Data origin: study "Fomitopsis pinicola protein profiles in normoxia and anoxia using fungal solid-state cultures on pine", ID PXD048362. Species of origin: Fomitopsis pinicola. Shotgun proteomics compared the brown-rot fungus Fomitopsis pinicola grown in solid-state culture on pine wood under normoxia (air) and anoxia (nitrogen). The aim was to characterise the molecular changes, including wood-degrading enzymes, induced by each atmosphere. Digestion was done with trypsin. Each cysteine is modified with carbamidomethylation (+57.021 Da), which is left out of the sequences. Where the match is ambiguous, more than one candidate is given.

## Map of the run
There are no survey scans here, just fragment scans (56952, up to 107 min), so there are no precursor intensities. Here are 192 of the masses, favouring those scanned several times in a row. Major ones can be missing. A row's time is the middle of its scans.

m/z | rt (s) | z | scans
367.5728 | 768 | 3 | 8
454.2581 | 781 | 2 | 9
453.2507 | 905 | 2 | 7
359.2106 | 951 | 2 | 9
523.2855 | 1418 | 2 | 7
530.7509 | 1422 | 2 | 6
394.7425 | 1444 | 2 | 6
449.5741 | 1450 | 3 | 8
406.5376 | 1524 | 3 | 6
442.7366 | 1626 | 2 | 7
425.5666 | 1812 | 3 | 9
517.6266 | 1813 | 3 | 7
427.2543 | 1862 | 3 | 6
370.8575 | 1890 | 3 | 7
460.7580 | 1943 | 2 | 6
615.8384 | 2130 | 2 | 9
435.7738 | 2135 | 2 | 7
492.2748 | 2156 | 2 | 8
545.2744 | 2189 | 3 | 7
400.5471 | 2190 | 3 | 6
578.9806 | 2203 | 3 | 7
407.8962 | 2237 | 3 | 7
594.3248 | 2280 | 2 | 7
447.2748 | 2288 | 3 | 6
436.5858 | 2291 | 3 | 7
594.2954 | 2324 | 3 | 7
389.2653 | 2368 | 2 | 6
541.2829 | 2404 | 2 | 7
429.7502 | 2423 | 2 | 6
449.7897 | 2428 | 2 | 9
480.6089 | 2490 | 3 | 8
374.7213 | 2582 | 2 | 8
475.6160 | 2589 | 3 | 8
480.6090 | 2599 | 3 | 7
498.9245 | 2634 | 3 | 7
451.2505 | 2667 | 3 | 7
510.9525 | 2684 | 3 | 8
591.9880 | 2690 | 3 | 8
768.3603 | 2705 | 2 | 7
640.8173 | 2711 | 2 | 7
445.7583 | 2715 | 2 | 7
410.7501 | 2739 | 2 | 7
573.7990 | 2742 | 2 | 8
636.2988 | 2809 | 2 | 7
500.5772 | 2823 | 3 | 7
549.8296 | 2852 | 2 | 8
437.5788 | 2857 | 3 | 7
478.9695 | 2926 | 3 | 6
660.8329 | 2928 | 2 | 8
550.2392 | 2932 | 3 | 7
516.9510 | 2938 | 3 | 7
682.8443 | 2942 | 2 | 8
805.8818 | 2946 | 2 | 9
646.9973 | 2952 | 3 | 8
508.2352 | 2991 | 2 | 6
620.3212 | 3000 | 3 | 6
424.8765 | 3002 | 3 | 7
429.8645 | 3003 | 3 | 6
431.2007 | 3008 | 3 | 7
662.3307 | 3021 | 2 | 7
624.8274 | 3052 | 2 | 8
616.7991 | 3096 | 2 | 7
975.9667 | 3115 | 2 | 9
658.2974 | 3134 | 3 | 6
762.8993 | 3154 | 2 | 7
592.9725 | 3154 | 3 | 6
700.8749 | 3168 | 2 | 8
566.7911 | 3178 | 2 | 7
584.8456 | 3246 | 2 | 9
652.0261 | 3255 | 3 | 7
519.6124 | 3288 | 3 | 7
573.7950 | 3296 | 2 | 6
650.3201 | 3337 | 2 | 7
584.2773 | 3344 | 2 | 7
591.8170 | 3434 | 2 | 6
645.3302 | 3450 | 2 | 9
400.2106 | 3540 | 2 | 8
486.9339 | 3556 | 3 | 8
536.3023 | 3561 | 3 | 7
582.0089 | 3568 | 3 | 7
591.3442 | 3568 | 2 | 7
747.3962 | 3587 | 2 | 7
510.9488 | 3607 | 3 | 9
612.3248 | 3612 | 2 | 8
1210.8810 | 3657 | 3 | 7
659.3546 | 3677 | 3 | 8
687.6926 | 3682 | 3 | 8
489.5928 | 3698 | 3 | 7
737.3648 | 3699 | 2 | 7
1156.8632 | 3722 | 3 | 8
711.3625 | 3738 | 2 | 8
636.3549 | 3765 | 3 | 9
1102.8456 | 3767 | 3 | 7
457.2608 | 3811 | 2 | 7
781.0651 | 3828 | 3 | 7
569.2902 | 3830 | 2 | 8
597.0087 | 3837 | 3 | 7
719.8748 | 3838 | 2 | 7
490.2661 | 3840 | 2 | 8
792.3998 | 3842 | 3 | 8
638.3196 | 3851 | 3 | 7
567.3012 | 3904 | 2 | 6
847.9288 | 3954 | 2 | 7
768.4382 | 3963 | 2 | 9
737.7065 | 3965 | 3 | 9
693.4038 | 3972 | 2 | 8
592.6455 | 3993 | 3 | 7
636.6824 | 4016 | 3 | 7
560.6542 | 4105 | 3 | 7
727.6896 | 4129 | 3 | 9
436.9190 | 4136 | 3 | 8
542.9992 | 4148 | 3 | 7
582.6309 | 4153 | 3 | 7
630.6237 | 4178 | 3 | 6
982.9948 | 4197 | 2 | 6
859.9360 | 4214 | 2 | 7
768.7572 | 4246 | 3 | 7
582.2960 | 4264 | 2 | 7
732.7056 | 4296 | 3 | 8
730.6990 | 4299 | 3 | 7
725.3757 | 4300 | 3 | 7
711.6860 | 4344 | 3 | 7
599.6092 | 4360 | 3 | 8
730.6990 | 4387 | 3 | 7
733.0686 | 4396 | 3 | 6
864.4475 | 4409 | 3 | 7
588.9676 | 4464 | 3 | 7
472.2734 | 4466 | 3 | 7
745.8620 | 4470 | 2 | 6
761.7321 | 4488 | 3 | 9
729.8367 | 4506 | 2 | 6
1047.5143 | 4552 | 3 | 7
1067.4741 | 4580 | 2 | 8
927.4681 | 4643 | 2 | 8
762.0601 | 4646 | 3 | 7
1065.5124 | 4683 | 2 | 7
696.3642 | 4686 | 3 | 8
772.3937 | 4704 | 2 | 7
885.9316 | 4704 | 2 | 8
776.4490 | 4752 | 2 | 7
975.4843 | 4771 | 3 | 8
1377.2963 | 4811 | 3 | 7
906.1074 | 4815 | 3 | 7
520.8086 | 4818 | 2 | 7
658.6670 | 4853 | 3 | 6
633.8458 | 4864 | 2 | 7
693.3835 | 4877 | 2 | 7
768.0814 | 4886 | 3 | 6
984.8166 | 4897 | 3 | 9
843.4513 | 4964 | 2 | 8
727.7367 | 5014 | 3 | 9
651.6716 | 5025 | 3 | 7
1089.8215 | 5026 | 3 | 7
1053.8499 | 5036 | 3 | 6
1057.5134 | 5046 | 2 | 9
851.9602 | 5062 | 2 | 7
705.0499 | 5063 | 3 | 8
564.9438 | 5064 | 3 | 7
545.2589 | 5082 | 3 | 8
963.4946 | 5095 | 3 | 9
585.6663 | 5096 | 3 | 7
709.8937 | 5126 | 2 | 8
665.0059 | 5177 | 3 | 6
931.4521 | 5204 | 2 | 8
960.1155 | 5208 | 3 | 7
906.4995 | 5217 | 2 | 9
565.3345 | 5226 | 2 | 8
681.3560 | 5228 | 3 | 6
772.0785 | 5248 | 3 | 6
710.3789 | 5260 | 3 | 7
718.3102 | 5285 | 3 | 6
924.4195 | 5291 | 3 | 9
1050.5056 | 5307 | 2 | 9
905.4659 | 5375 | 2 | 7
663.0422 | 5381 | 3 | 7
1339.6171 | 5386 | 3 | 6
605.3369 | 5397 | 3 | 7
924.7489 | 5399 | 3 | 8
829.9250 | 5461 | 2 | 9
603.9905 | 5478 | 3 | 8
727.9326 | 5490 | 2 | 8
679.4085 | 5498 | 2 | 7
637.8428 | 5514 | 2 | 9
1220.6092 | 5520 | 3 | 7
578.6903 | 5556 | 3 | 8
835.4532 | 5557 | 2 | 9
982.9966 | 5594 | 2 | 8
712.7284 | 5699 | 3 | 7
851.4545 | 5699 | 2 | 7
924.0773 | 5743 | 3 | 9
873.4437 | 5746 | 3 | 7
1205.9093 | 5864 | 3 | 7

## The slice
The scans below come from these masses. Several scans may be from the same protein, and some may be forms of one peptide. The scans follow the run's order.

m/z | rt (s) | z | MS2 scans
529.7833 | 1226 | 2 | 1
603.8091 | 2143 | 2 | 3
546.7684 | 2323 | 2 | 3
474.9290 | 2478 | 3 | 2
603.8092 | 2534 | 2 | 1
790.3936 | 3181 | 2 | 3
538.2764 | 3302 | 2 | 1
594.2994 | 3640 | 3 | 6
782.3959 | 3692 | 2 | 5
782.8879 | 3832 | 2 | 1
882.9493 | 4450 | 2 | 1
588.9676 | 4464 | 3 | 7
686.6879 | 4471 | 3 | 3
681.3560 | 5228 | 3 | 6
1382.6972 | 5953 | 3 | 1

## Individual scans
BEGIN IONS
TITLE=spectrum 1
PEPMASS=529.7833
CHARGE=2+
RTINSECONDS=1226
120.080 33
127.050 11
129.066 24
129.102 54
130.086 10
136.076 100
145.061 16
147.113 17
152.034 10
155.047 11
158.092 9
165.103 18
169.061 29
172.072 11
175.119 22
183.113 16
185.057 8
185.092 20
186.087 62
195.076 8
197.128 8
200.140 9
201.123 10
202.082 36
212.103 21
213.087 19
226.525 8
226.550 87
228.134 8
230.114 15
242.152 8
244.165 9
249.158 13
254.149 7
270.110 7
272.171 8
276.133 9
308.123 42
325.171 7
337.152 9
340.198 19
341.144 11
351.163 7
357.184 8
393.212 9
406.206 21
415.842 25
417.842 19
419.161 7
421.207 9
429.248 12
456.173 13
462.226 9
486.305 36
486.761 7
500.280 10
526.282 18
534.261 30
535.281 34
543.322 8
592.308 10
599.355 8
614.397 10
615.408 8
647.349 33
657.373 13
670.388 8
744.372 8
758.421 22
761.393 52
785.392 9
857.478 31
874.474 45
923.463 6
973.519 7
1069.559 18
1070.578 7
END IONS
Hits:
#1 SNVTNGITPR [90%]
Peaks accounted for:
- y1-NH3, 158.092
- y1, 175.119
- b2-NH3, 185.057
- b2, 202.082
- y2, 272.171
- y8++, 429.248
- y4, 486.305
- y5, 543.322
- y6, 657.373
- y7, 758.421
- y8, 857.478

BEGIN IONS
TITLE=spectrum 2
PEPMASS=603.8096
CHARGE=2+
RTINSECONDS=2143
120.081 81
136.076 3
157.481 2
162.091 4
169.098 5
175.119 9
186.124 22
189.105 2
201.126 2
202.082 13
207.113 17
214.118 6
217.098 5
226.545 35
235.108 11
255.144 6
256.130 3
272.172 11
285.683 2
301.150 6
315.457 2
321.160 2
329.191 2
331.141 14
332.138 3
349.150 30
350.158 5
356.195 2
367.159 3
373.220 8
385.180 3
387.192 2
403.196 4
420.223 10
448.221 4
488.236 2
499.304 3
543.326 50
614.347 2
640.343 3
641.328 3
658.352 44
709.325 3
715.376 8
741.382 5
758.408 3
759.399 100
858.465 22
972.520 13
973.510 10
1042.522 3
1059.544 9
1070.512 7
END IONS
Relative to scan 1, the neutral mass is about 148.05 Da heavier. Shared peaks include that scan's y1, y2 and y5.
Hits:
#1 FSNVTN[+0.9840]GITPR [99%]
Peaks accounted for:
- F immonium, 120.081
- y1, 175.119
- internal NV-CO, 186.124
- internal VT, 201.126
- internal SN, 202.082
- a2, 207.113
- internal NV, 214.118
- b2-H2O, 217.098
- b2, 235.108
- y2-NH3, 255.144
- y2, 272.172
- internal SNV, 301.150
- a3, 321.160
- b3-H2O, 331.141
- b3, 349.150
- y3-NH3, 356.195
- y3, 373.220
- a4, 420.223
- b4, 448.221
- y5, 543.326
- y6-H2O, 640.343
- y6-NH3, 641.328
- y6, 658.352
- y7-H2O, 741.382
- y7, 759.399
- y8, 858.465
- y9, 972.520
- y10-NH3, 1042.522
- y10, 1059.544

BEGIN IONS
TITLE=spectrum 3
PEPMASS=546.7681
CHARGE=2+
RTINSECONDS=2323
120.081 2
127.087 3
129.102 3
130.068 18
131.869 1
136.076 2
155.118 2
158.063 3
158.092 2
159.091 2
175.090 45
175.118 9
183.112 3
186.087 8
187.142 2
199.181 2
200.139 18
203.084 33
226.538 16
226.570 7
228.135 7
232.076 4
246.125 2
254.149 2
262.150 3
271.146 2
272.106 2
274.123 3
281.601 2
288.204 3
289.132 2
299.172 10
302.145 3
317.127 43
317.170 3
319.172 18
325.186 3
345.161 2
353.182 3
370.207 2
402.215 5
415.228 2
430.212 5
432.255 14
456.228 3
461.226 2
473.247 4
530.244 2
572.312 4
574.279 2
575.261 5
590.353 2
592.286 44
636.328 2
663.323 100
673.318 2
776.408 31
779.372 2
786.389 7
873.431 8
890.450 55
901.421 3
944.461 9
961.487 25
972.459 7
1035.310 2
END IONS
Hits:
#1 MANLACIGSR [99%]
Peaks accounted for:
- y1-NH3, 158.092
- a2, 175.090
- y1, 175.118
- internal AN, 186.087
- internal NL-CO, 200.139
- b2, 203.084
- internal NL, 228.135
- internal AC, 232.076
- internal CI-CO, 246.125
- y2, 262.150
- internal CI, 274.123
- a3, 289.132
- internal ANL, 299.172
- y3-NH3, 302.145
- b3, 317.127
- y3, 319.172
- internal LAC, 345.161
- internal ANLA, 370.207
- a4, 402.215
- y4-NH3, 415.228
- b4, 430.212
- y4, 432.255
- y5-H2O, 574.279
- y5-NH3, 575.261
- y5, 592.286
- y6, 663.323
- y7, 776.408
- y8-NH3, 873.431
- y8, 890.450
- y9-NH3, 944.461
- y9, 961.487

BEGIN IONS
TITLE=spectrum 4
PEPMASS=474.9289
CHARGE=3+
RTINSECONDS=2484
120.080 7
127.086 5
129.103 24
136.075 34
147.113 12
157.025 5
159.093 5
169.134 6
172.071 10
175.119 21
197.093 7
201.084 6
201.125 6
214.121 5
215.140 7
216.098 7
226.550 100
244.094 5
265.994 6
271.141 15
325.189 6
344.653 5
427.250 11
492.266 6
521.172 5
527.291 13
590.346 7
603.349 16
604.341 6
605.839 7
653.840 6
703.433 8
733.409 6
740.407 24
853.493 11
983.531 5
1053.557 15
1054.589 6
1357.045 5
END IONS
Hits:
#1 VNGVAELHSELVR [99%]
Peaks accounted for:
- y1, 175.119
- b2-NH3, 197.093
- b2, 214.121
- b3, 271.141
- y7++, 427.250
- y9++, 527.291
- y5, 603.349
- y12-NH3++, 653.840
- y6, 740.407
- y7, 853.493

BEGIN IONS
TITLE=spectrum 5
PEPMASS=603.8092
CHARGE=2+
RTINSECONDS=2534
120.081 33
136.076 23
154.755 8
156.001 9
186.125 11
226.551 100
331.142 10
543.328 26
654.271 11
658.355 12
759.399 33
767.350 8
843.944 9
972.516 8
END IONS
The same precursor as scan 2, but 7 min later. Recurring here: scan 2's y5, y6, y7 and y9.
Hits:
#1 FSNVTN[+0.9840]GITPR [90%]
Peaks accounted for:
- F immonium, 120.081
- b3-H2O, 331.142
- y5, 543.328
- y6, 658.355
- y7, 759.399
- y9, 972.516

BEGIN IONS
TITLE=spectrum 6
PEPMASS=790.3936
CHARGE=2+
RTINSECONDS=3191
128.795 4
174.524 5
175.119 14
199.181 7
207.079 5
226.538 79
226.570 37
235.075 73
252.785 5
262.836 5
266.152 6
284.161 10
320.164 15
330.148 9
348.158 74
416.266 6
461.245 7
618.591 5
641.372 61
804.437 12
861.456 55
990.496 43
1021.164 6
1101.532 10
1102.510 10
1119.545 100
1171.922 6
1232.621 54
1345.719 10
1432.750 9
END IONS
Hits:
#1 M[+15.9949]SLIEEGYPQQIR [99%]
Peaks accounted for:
- y1, 175.119
- a2, 207.079
- b2, 235.075
- b3-CH4SO, 284.161
- a3, 320.164
- b3-H2O, 330.148
- b3, 348.158
- y3, 416.266
- b4, 461.245
- y5, 641.372
- y6, 804.437
- y7, 861.456
- y8, 990.496
- y9-H2O, 1101.532
- y9-NH3, 1102.510
- y9, 1119.545
- y10, 1232.621
- y11, 1345.719
- y12, 1432.750

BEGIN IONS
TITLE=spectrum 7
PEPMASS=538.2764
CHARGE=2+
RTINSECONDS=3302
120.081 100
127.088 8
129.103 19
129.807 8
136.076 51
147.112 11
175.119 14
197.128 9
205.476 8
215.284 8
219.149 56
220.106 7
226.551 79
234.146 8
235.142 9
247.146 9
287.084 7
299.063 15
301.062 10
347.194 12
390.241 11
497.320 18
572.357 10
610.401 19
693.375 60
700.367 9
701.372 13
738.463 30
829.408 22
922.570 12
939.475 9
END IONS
Hits:
#1 FVEFYGVSK [85%]
#2 something else [15%]
Peaks accounted for:
- F immonium, 120.081
- y1-H2O, 129.103
- Y immonium, 136.076
- y1, 147.112
- a2, 219.149
- y2, 234.146
- b2, 247.146
- y4, 390.241
- y6, 700.367
- y7, 829.408

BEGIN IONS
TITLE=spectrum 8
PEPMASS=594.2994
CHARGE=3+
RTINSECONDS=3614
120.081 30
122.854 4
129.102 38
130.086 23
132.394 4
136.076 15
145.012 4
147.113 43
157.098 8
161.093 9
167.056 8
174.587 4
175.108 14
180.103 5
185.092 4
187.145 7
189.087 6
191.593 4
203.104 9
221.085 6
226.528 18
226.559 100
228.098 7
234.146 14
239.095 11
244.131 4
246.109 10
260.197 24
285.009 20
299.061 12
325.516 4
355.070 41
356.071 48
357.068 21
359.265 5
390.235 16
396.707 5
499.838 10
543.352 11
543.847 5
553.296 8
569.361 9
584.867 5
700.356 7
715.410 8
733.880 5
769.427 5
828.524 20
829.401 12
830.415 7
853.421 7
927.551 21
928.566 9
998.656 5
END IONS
Against scan 7, this peptide measures about 705.34 Da heavier. Shared peaks include scan 7's y1, y2, y4, y6 and y7.
Hits:
#1 TTIM[+15.9949]KDFVEFYGVSK [99%]
Peaks accounted for:
- F immonium, 120.081
- y1-H2O, 129.102
- y1-NH3, 130.086
- Y immonium, 136.076
- y1, 147.113
- a2, 175.108
- b2-H2O, 185.092
- b2, 203.104
- y2, 234.146
- internal GVS, 244.131
- y4, 390.235
- y5, 553.296
- y6, 700.356
- y7, 829.401
- b7, 853.421

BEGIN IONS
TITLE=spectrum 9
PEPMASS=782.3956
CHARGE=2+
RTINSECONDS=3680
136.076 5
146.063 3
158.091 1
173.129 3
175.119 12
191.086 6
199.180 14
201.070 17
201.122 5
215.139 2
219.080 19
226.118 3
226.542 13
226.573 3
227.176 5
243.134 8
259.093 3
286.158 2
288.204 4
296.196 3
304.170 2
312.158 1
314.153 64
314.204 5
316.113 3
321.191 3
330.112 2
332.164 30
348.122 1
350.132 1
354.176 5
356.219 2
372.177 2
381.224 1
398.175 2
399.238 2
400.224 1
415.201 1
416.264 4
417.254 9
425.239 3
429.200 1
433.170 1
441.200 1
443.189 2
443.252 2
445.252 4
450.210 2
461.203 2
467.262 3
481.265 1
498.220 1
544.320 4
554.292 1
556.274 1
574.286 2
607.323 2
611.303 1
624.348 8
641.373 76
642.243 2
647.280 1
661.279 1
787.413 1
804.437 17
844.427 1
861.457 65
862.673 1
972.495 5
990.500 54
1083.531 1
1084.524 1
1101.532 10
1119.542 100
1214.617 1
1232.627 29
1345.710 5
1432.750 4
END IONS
Compared with scan 6, the neutral mass is about 16.00 Da lighter. The peaks in common include that scan's y5, y6, y7, y8, y9, y10, y11 and y12. Moved by the same mass: scan 6's b2 to 219.080, b3 to 332.164, b4 to 445.252.
Hits:
#1 MSLIEEGYPQQIR [99%]
Peaks accounted for:
- Y immonium, 136.076
- y1-NH3, 158.091
- internal SL-CO, 173.129
- y1, 175.119
- a2, 191.086
- internal LI-CO, 199.180
- b2-H2O, 201.070
- internal SL, 201.122
- internal IE-CO, 215.139
- b2, 219.080
- internal PQ, 226.118
- internal LI, 227.176
- internal IE, 243.134
- internal EE, 259.093
- y2, 288.204
- a3, 304.170
- b3-H2O, 314.153
- internal EEG, 316.113
- b3, 332.164
- internal PQQ, 354.176
- internal LIE, 356.219
- internal IEE, 372.177
- y3-NH3, 399.238
- y3, 416.264
- a4, 417.254
- internal IEEG, 429.200
- internal SLIE, 443.252
- b4, 445.252
- internal PQQI, 467.262
- y4, 544.320
- b5-H2O, 556.274
- b5, 574.286
- y5-NH3, 624.348
- y5, 641.373
- y6-NH3, 787.413
- y6, 804.437
- y7-NH3, 844.427
- y7, 861.457
- y8-H2O, 972.495
- y8, 990.500
- y9-H2O, 1101.532
- y9, 1119.542
- y10-H2O, 1214.617
- y10, 1232.627
- y11, 1345.710
- y12, 1432.750

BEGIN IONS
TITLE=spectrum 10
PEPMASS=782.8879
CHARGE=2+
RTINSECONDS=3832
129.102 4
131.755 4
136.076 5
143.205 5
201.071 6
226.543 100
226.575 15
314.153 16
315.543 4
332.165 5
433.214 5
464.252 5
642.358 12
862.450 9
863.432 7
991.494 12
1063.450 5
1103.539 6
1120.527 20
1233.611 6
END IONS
Hits:
#1 MSLIEEGYPQ[+0.9840]QIR [45%]
#2 MSLIEEGYPQQ[+0.9840]IR [40%]
Positional isomers that this scan does not fully resolve.
Fragments explained for the first candidate:
- Y immonium, 136.076
- b2-H2O, 201.071
- b3-H2O, 314.153
- b3, 332.165
- y5, 642.358
- y7, 862.450
- y8, 991.494
- y9, 1120.527
- y10, 1233.611

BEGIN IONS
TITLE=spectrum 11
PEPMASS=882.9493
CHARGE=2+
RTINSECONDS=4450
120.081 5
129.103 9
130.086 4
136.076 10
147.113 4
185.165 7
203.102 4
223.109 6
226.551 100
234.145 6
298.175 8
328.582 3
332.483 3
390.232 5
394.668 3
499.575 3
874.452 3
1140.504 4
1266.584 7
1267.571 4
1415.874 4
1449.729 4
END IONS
Against scan 8, the neutral mass is about 15.99 Da lighter. Recurring here: that scan's b2, y1, y2 and y4.
Hits:
#1 TTIMKDFVEFYGVSK [90%]
Peaks accounted for:
- F immonium, 120.081
- y1-H2O, 129.103
- y1-NH3, 130.086
- Y immonium, 136.076
- y1, 147.113
- b2, 203.102
- y2, 234.145
- b3-H2O, 298.175
- y4, 390.232
- y12, 1449.729

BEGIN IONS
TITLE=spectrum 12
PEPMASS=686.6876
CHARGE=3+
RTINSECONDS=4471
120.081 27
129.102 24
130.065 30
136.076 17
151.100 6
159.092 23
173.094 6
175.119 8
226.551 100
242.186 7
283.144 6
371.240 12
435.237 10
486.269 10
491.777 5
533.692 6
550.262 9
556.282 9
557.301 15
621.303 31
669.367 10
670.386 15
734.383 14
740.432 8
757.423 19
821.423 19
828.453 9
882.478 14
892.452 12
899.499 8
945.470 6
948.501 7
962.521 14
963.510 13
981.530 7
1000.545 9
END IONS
Hits:
#1 LKQQYFWTAASLADIM[+15.9949]R [99%]
Peaks accounted for:
- F immonium, 120.081
- Y immonium, 136.076
- W immonium, 159.092
- y1, 175.119
- b2, 242.186
- y3-CH4SO, 371.240
- y3, 435.237
- y4-CH4SO, 486.269
- y4, 550.262
- y5-CH4SO, 557.301
- y5, 621.303
- y6-CH4SO, 670.386
- y6, 734.383
- y7-CH4SO, 757.423
- y7, 821.423
- y8-CH4SO, 828.453
- y8, 892.452
- y9-CH4SO, 899.499
- y9-H2O, 945.470
- y10-CH4SO, 1000.545

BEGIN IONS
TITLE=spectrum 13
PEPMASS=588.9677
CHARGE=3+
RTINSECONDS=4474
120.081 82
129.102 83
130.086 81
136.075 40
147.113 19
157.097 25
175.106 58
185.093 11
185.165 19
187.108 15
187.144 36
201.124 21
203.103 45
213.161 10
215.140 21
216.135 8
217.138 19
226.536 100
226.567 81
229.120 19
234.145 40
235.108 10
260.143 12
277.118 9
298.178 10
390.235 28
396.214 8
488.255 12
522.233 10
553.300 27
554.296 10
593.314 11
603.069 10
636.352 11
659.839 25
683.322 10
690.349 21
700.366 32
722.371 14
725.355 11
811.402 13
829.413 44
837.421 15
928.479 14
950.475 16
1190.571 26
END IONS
The same neutral mass as scan 11, in a different charge state and at about the same time. Shared peaks include scan 11's b2, y1, y2 and y4.
Hits:
#1 TTIMKDFVEFYGVSK [99%]
Peaks accounted for:
- F immonium, 120.081
- y1-H2O, 129.102
- y1-NH3, 130.086
- Y immonium, 136.075
- y1, 147.113
- internal GV, 157.097
- a2, 175.106
- b2-H2O, 185.093
- y4-NH3++, 187.108
- internal TI-CO, 187.144
- internal VE-CO, 201.124
- b2, 203.103
- internal TI, 215.140
- y2-H2O, 216.135
- internal VE, 229.120
- y2, 234.145
- internal MK, 260.143
- internal EF, 277.118
- b3-H2O, 298.178
- y4, 390.235
- internal IMKD, 488.255
- y5, 553.300
- y11++, 659.839
- b6, 690.349
- y6, 700.366
- y12++, 725.355
- y7-H2O, 811.402
- y7, 829.413
- b7, 837.421
- y8, 928.479
- y10, 1190.571

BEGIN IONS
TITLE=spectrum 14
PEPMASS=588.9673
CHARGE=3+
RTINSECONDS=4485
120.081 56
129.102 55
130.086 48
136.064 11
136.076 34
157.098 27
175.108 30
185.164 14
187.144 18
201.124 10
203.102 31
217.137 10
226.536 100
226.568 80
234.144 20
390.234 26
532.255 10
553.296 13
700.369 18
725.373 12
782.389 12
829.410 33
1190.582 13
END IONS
The same precursor as scan 13 and at about the same time. Shared peaks include that scan's b2, y2, y4, y5, y6, y7 and y10.
Hits:
#1 TTIMKDFVEFYGVSK [99%]
Peaks accounted for:
- F immonium, 120.081
- y1-H2O, 129.102
- y1-NH3, 130.086
- Y immonium, 136.076
- internal GV, 157.098
- a2, 175.108
- b2, 203.102
- y2, 234.144
- y4, 390.234
- y5, 553.296
- y6, 700.369
- y7, 829.410
- y10, 1190.582

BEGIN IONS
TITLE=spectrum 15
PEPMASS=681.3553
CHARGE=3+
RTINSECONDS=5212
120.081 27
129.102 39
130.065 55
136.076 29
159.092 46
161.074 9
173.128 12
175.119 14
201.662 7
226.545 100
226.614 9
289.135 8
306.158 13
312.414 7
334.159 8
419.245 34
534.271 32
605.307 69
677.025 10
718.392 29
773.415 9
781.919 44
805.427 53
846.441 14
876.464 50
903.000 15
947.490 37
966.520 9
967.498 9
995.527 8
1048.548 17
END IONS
Compared with scan 12, the neutral mass is about 16.00 Da lighter. Recurring here: that scan's y1. Moved by the same mass: that scan's y3 to 419.245, y4 to 534.271, y5 to 605.307, y6 to 718.392, y7 to 805.427.
Hits:
#1 LKQQYFWTAASLADIMR [99%]
Peaks accounted for:
- F immonium, 120.081
- Y immonium, 136.076
- W immonium, 159.092
- y1, 175.119
- y2-NH3, 289.135
- y2, 306.158
- y3, 419.245
- y4, 534.271
- y5, 605.307
- y6, 718.392
- y7, 805.427
- y8, 876.464
- y9, 947.490
- y10, 1048.548

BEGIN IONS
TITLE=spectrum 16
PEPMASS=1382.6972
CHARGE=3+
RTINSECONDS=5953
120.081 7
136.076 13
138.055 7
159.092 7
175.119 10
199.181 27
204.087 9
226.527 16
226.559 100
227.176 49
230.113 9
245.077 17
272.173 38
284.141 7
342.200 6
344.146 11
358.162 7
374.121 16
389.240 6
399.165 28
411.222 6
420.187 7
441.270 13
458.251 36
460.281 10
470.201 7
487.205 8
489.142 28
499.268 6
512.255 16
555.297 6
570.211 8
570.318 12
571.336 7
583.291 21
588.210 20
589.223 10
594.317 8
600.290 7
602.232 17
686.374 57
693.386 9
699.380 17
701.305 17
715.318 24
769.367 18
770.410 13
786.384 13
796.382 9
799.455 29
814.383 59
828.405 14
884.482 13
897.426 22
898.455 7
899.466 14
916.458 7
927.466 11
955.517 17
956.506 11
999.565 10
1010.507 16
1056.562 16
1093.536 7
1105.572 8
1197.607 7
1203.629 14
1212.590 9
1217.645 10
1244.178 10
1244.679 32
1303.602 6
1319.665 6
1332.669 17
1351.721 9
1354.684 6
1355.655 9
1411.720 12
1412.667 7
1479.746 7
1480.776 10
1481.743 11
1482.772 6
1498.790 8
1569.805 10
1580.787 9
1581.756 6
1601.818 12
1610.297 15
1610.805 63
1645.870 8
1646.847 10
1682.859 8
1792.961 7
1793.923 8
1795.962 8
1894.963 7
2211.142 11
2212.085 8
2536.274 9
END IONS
Hits:
#1 ILVDEEDIPWDLAWQITTNTFFFTNHTVLPEALEK [90%]
Peaks accounted for:
- F immonium, 120.081
- W immonium, 159.092
- a2, 199.181
- b2, 227.176
- internal VDE, 344.146
- internal EDI, 358.162
- internal DEE, 374.121
- y3, 389.240
- internal PWD, 399.165
- internal LPEA, 411.222
- b4, 441.270
- y4, 460.281
- internal EEDI, 487.205
- internal LAWQ, 499.268
- b5, 570.318
- internal PWDLA, 583.291
- y6, 686.374
- internal PWDLAW, 769.367
- a7, 786.384
- b7-H2O, 796.382
- y7, 799.455
- b7, 814.383
- a8, 899.466
- b8, 927.466
- y9, 999.565
- y19++, 1105.572
- y12, 1351.721
- y23++, 1354.684
- y13-H2O, 1480.776
- y13, 1498.790
- y27++, 1610.297
- y14, 1645.870

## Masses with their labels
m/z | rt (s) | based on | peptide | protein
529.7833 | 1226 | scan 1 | SNVTNGITPR | Alpha-1,4 glucan phosphorylase (S8FLU7)
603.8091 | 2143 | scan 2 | FSNVTN[+0.9840]GITPR | Alpha-1,4 glucan phosphorylase (S8FLU7)
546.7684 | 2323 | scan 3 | MANLACIGSR | Alpha-1,4 glucan phosphorylase (S8FLU7)
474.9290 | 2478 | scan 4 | VNGVAELHSELVR | Alpha-1,4 glucan phosphorylase (S8FLU7)
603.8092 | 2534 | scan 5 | FSNVTN[+0.9840]GITPR | Alpha-1,4 glucan phosphorylase (S8FLU7)
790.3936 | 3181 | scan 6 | M[+15.9949]SLIEEGYPQQIR | Alpha-1,4 glucan phosphorylase (S8FLU7)
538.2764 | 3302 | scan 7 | FVEFYGVSK | Alpha-1,4 glucan phosphorylase (S8FLU7)
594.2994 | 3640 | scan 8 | TTIM[+15.9949]KDFVEFYGVSK | Alpha-1,4 glucan phosphorylase (S8FLU7)
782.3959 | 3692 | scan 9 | MSLIEEGYPQQIR | Alpha-1,4 glucan phosphorylase (S8FLU7)
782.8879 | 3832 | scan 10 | MSLIEEGYPQ[+0.9840]QIR (site uncertain) | Alpha-1,4 glucan phosphorylase (S8FLU7)
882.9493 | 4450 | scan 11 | TTIMKDFVEFYGVSK | Alpha-1,4 glucan phosphorylase (S8FLU7)
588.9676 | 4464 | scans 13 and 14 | TTIMKDFVEFYGVSK | Alpha-1,4 glucan phosphorylase (S8FLU7)
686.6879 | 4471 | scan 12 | LKQQYFWTAASLADIM[+15.9949]R | Alpha-1,4 glucan phosphorylase (S8FLU7)
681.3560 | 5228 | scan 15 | LKQQYFWTAASLADIMR | Alpha-1,4 glucan phosphorylase (S8FLU7)
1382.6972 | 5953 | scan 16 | ILVDEEDIPWDLAWQITTNTFFFTNHTVLPEALEK | Alpha-1,4 glucan phosphorylase (S8FLU7)

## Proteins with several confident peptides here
- Scans 1, 2, 3, 4, 5, 6, 7, 8, 9, 10, 11, 12, 13, 14, 15 and 16: 9 peptides of Alpha-1,4 glucan phosphorylase (FOMPIDRAFT_1124792, S8FLU7, Fomitopsis schrenkii). These scans cover residues 328-344, 379-413, 459-481 and 483-521 of its 870 residues.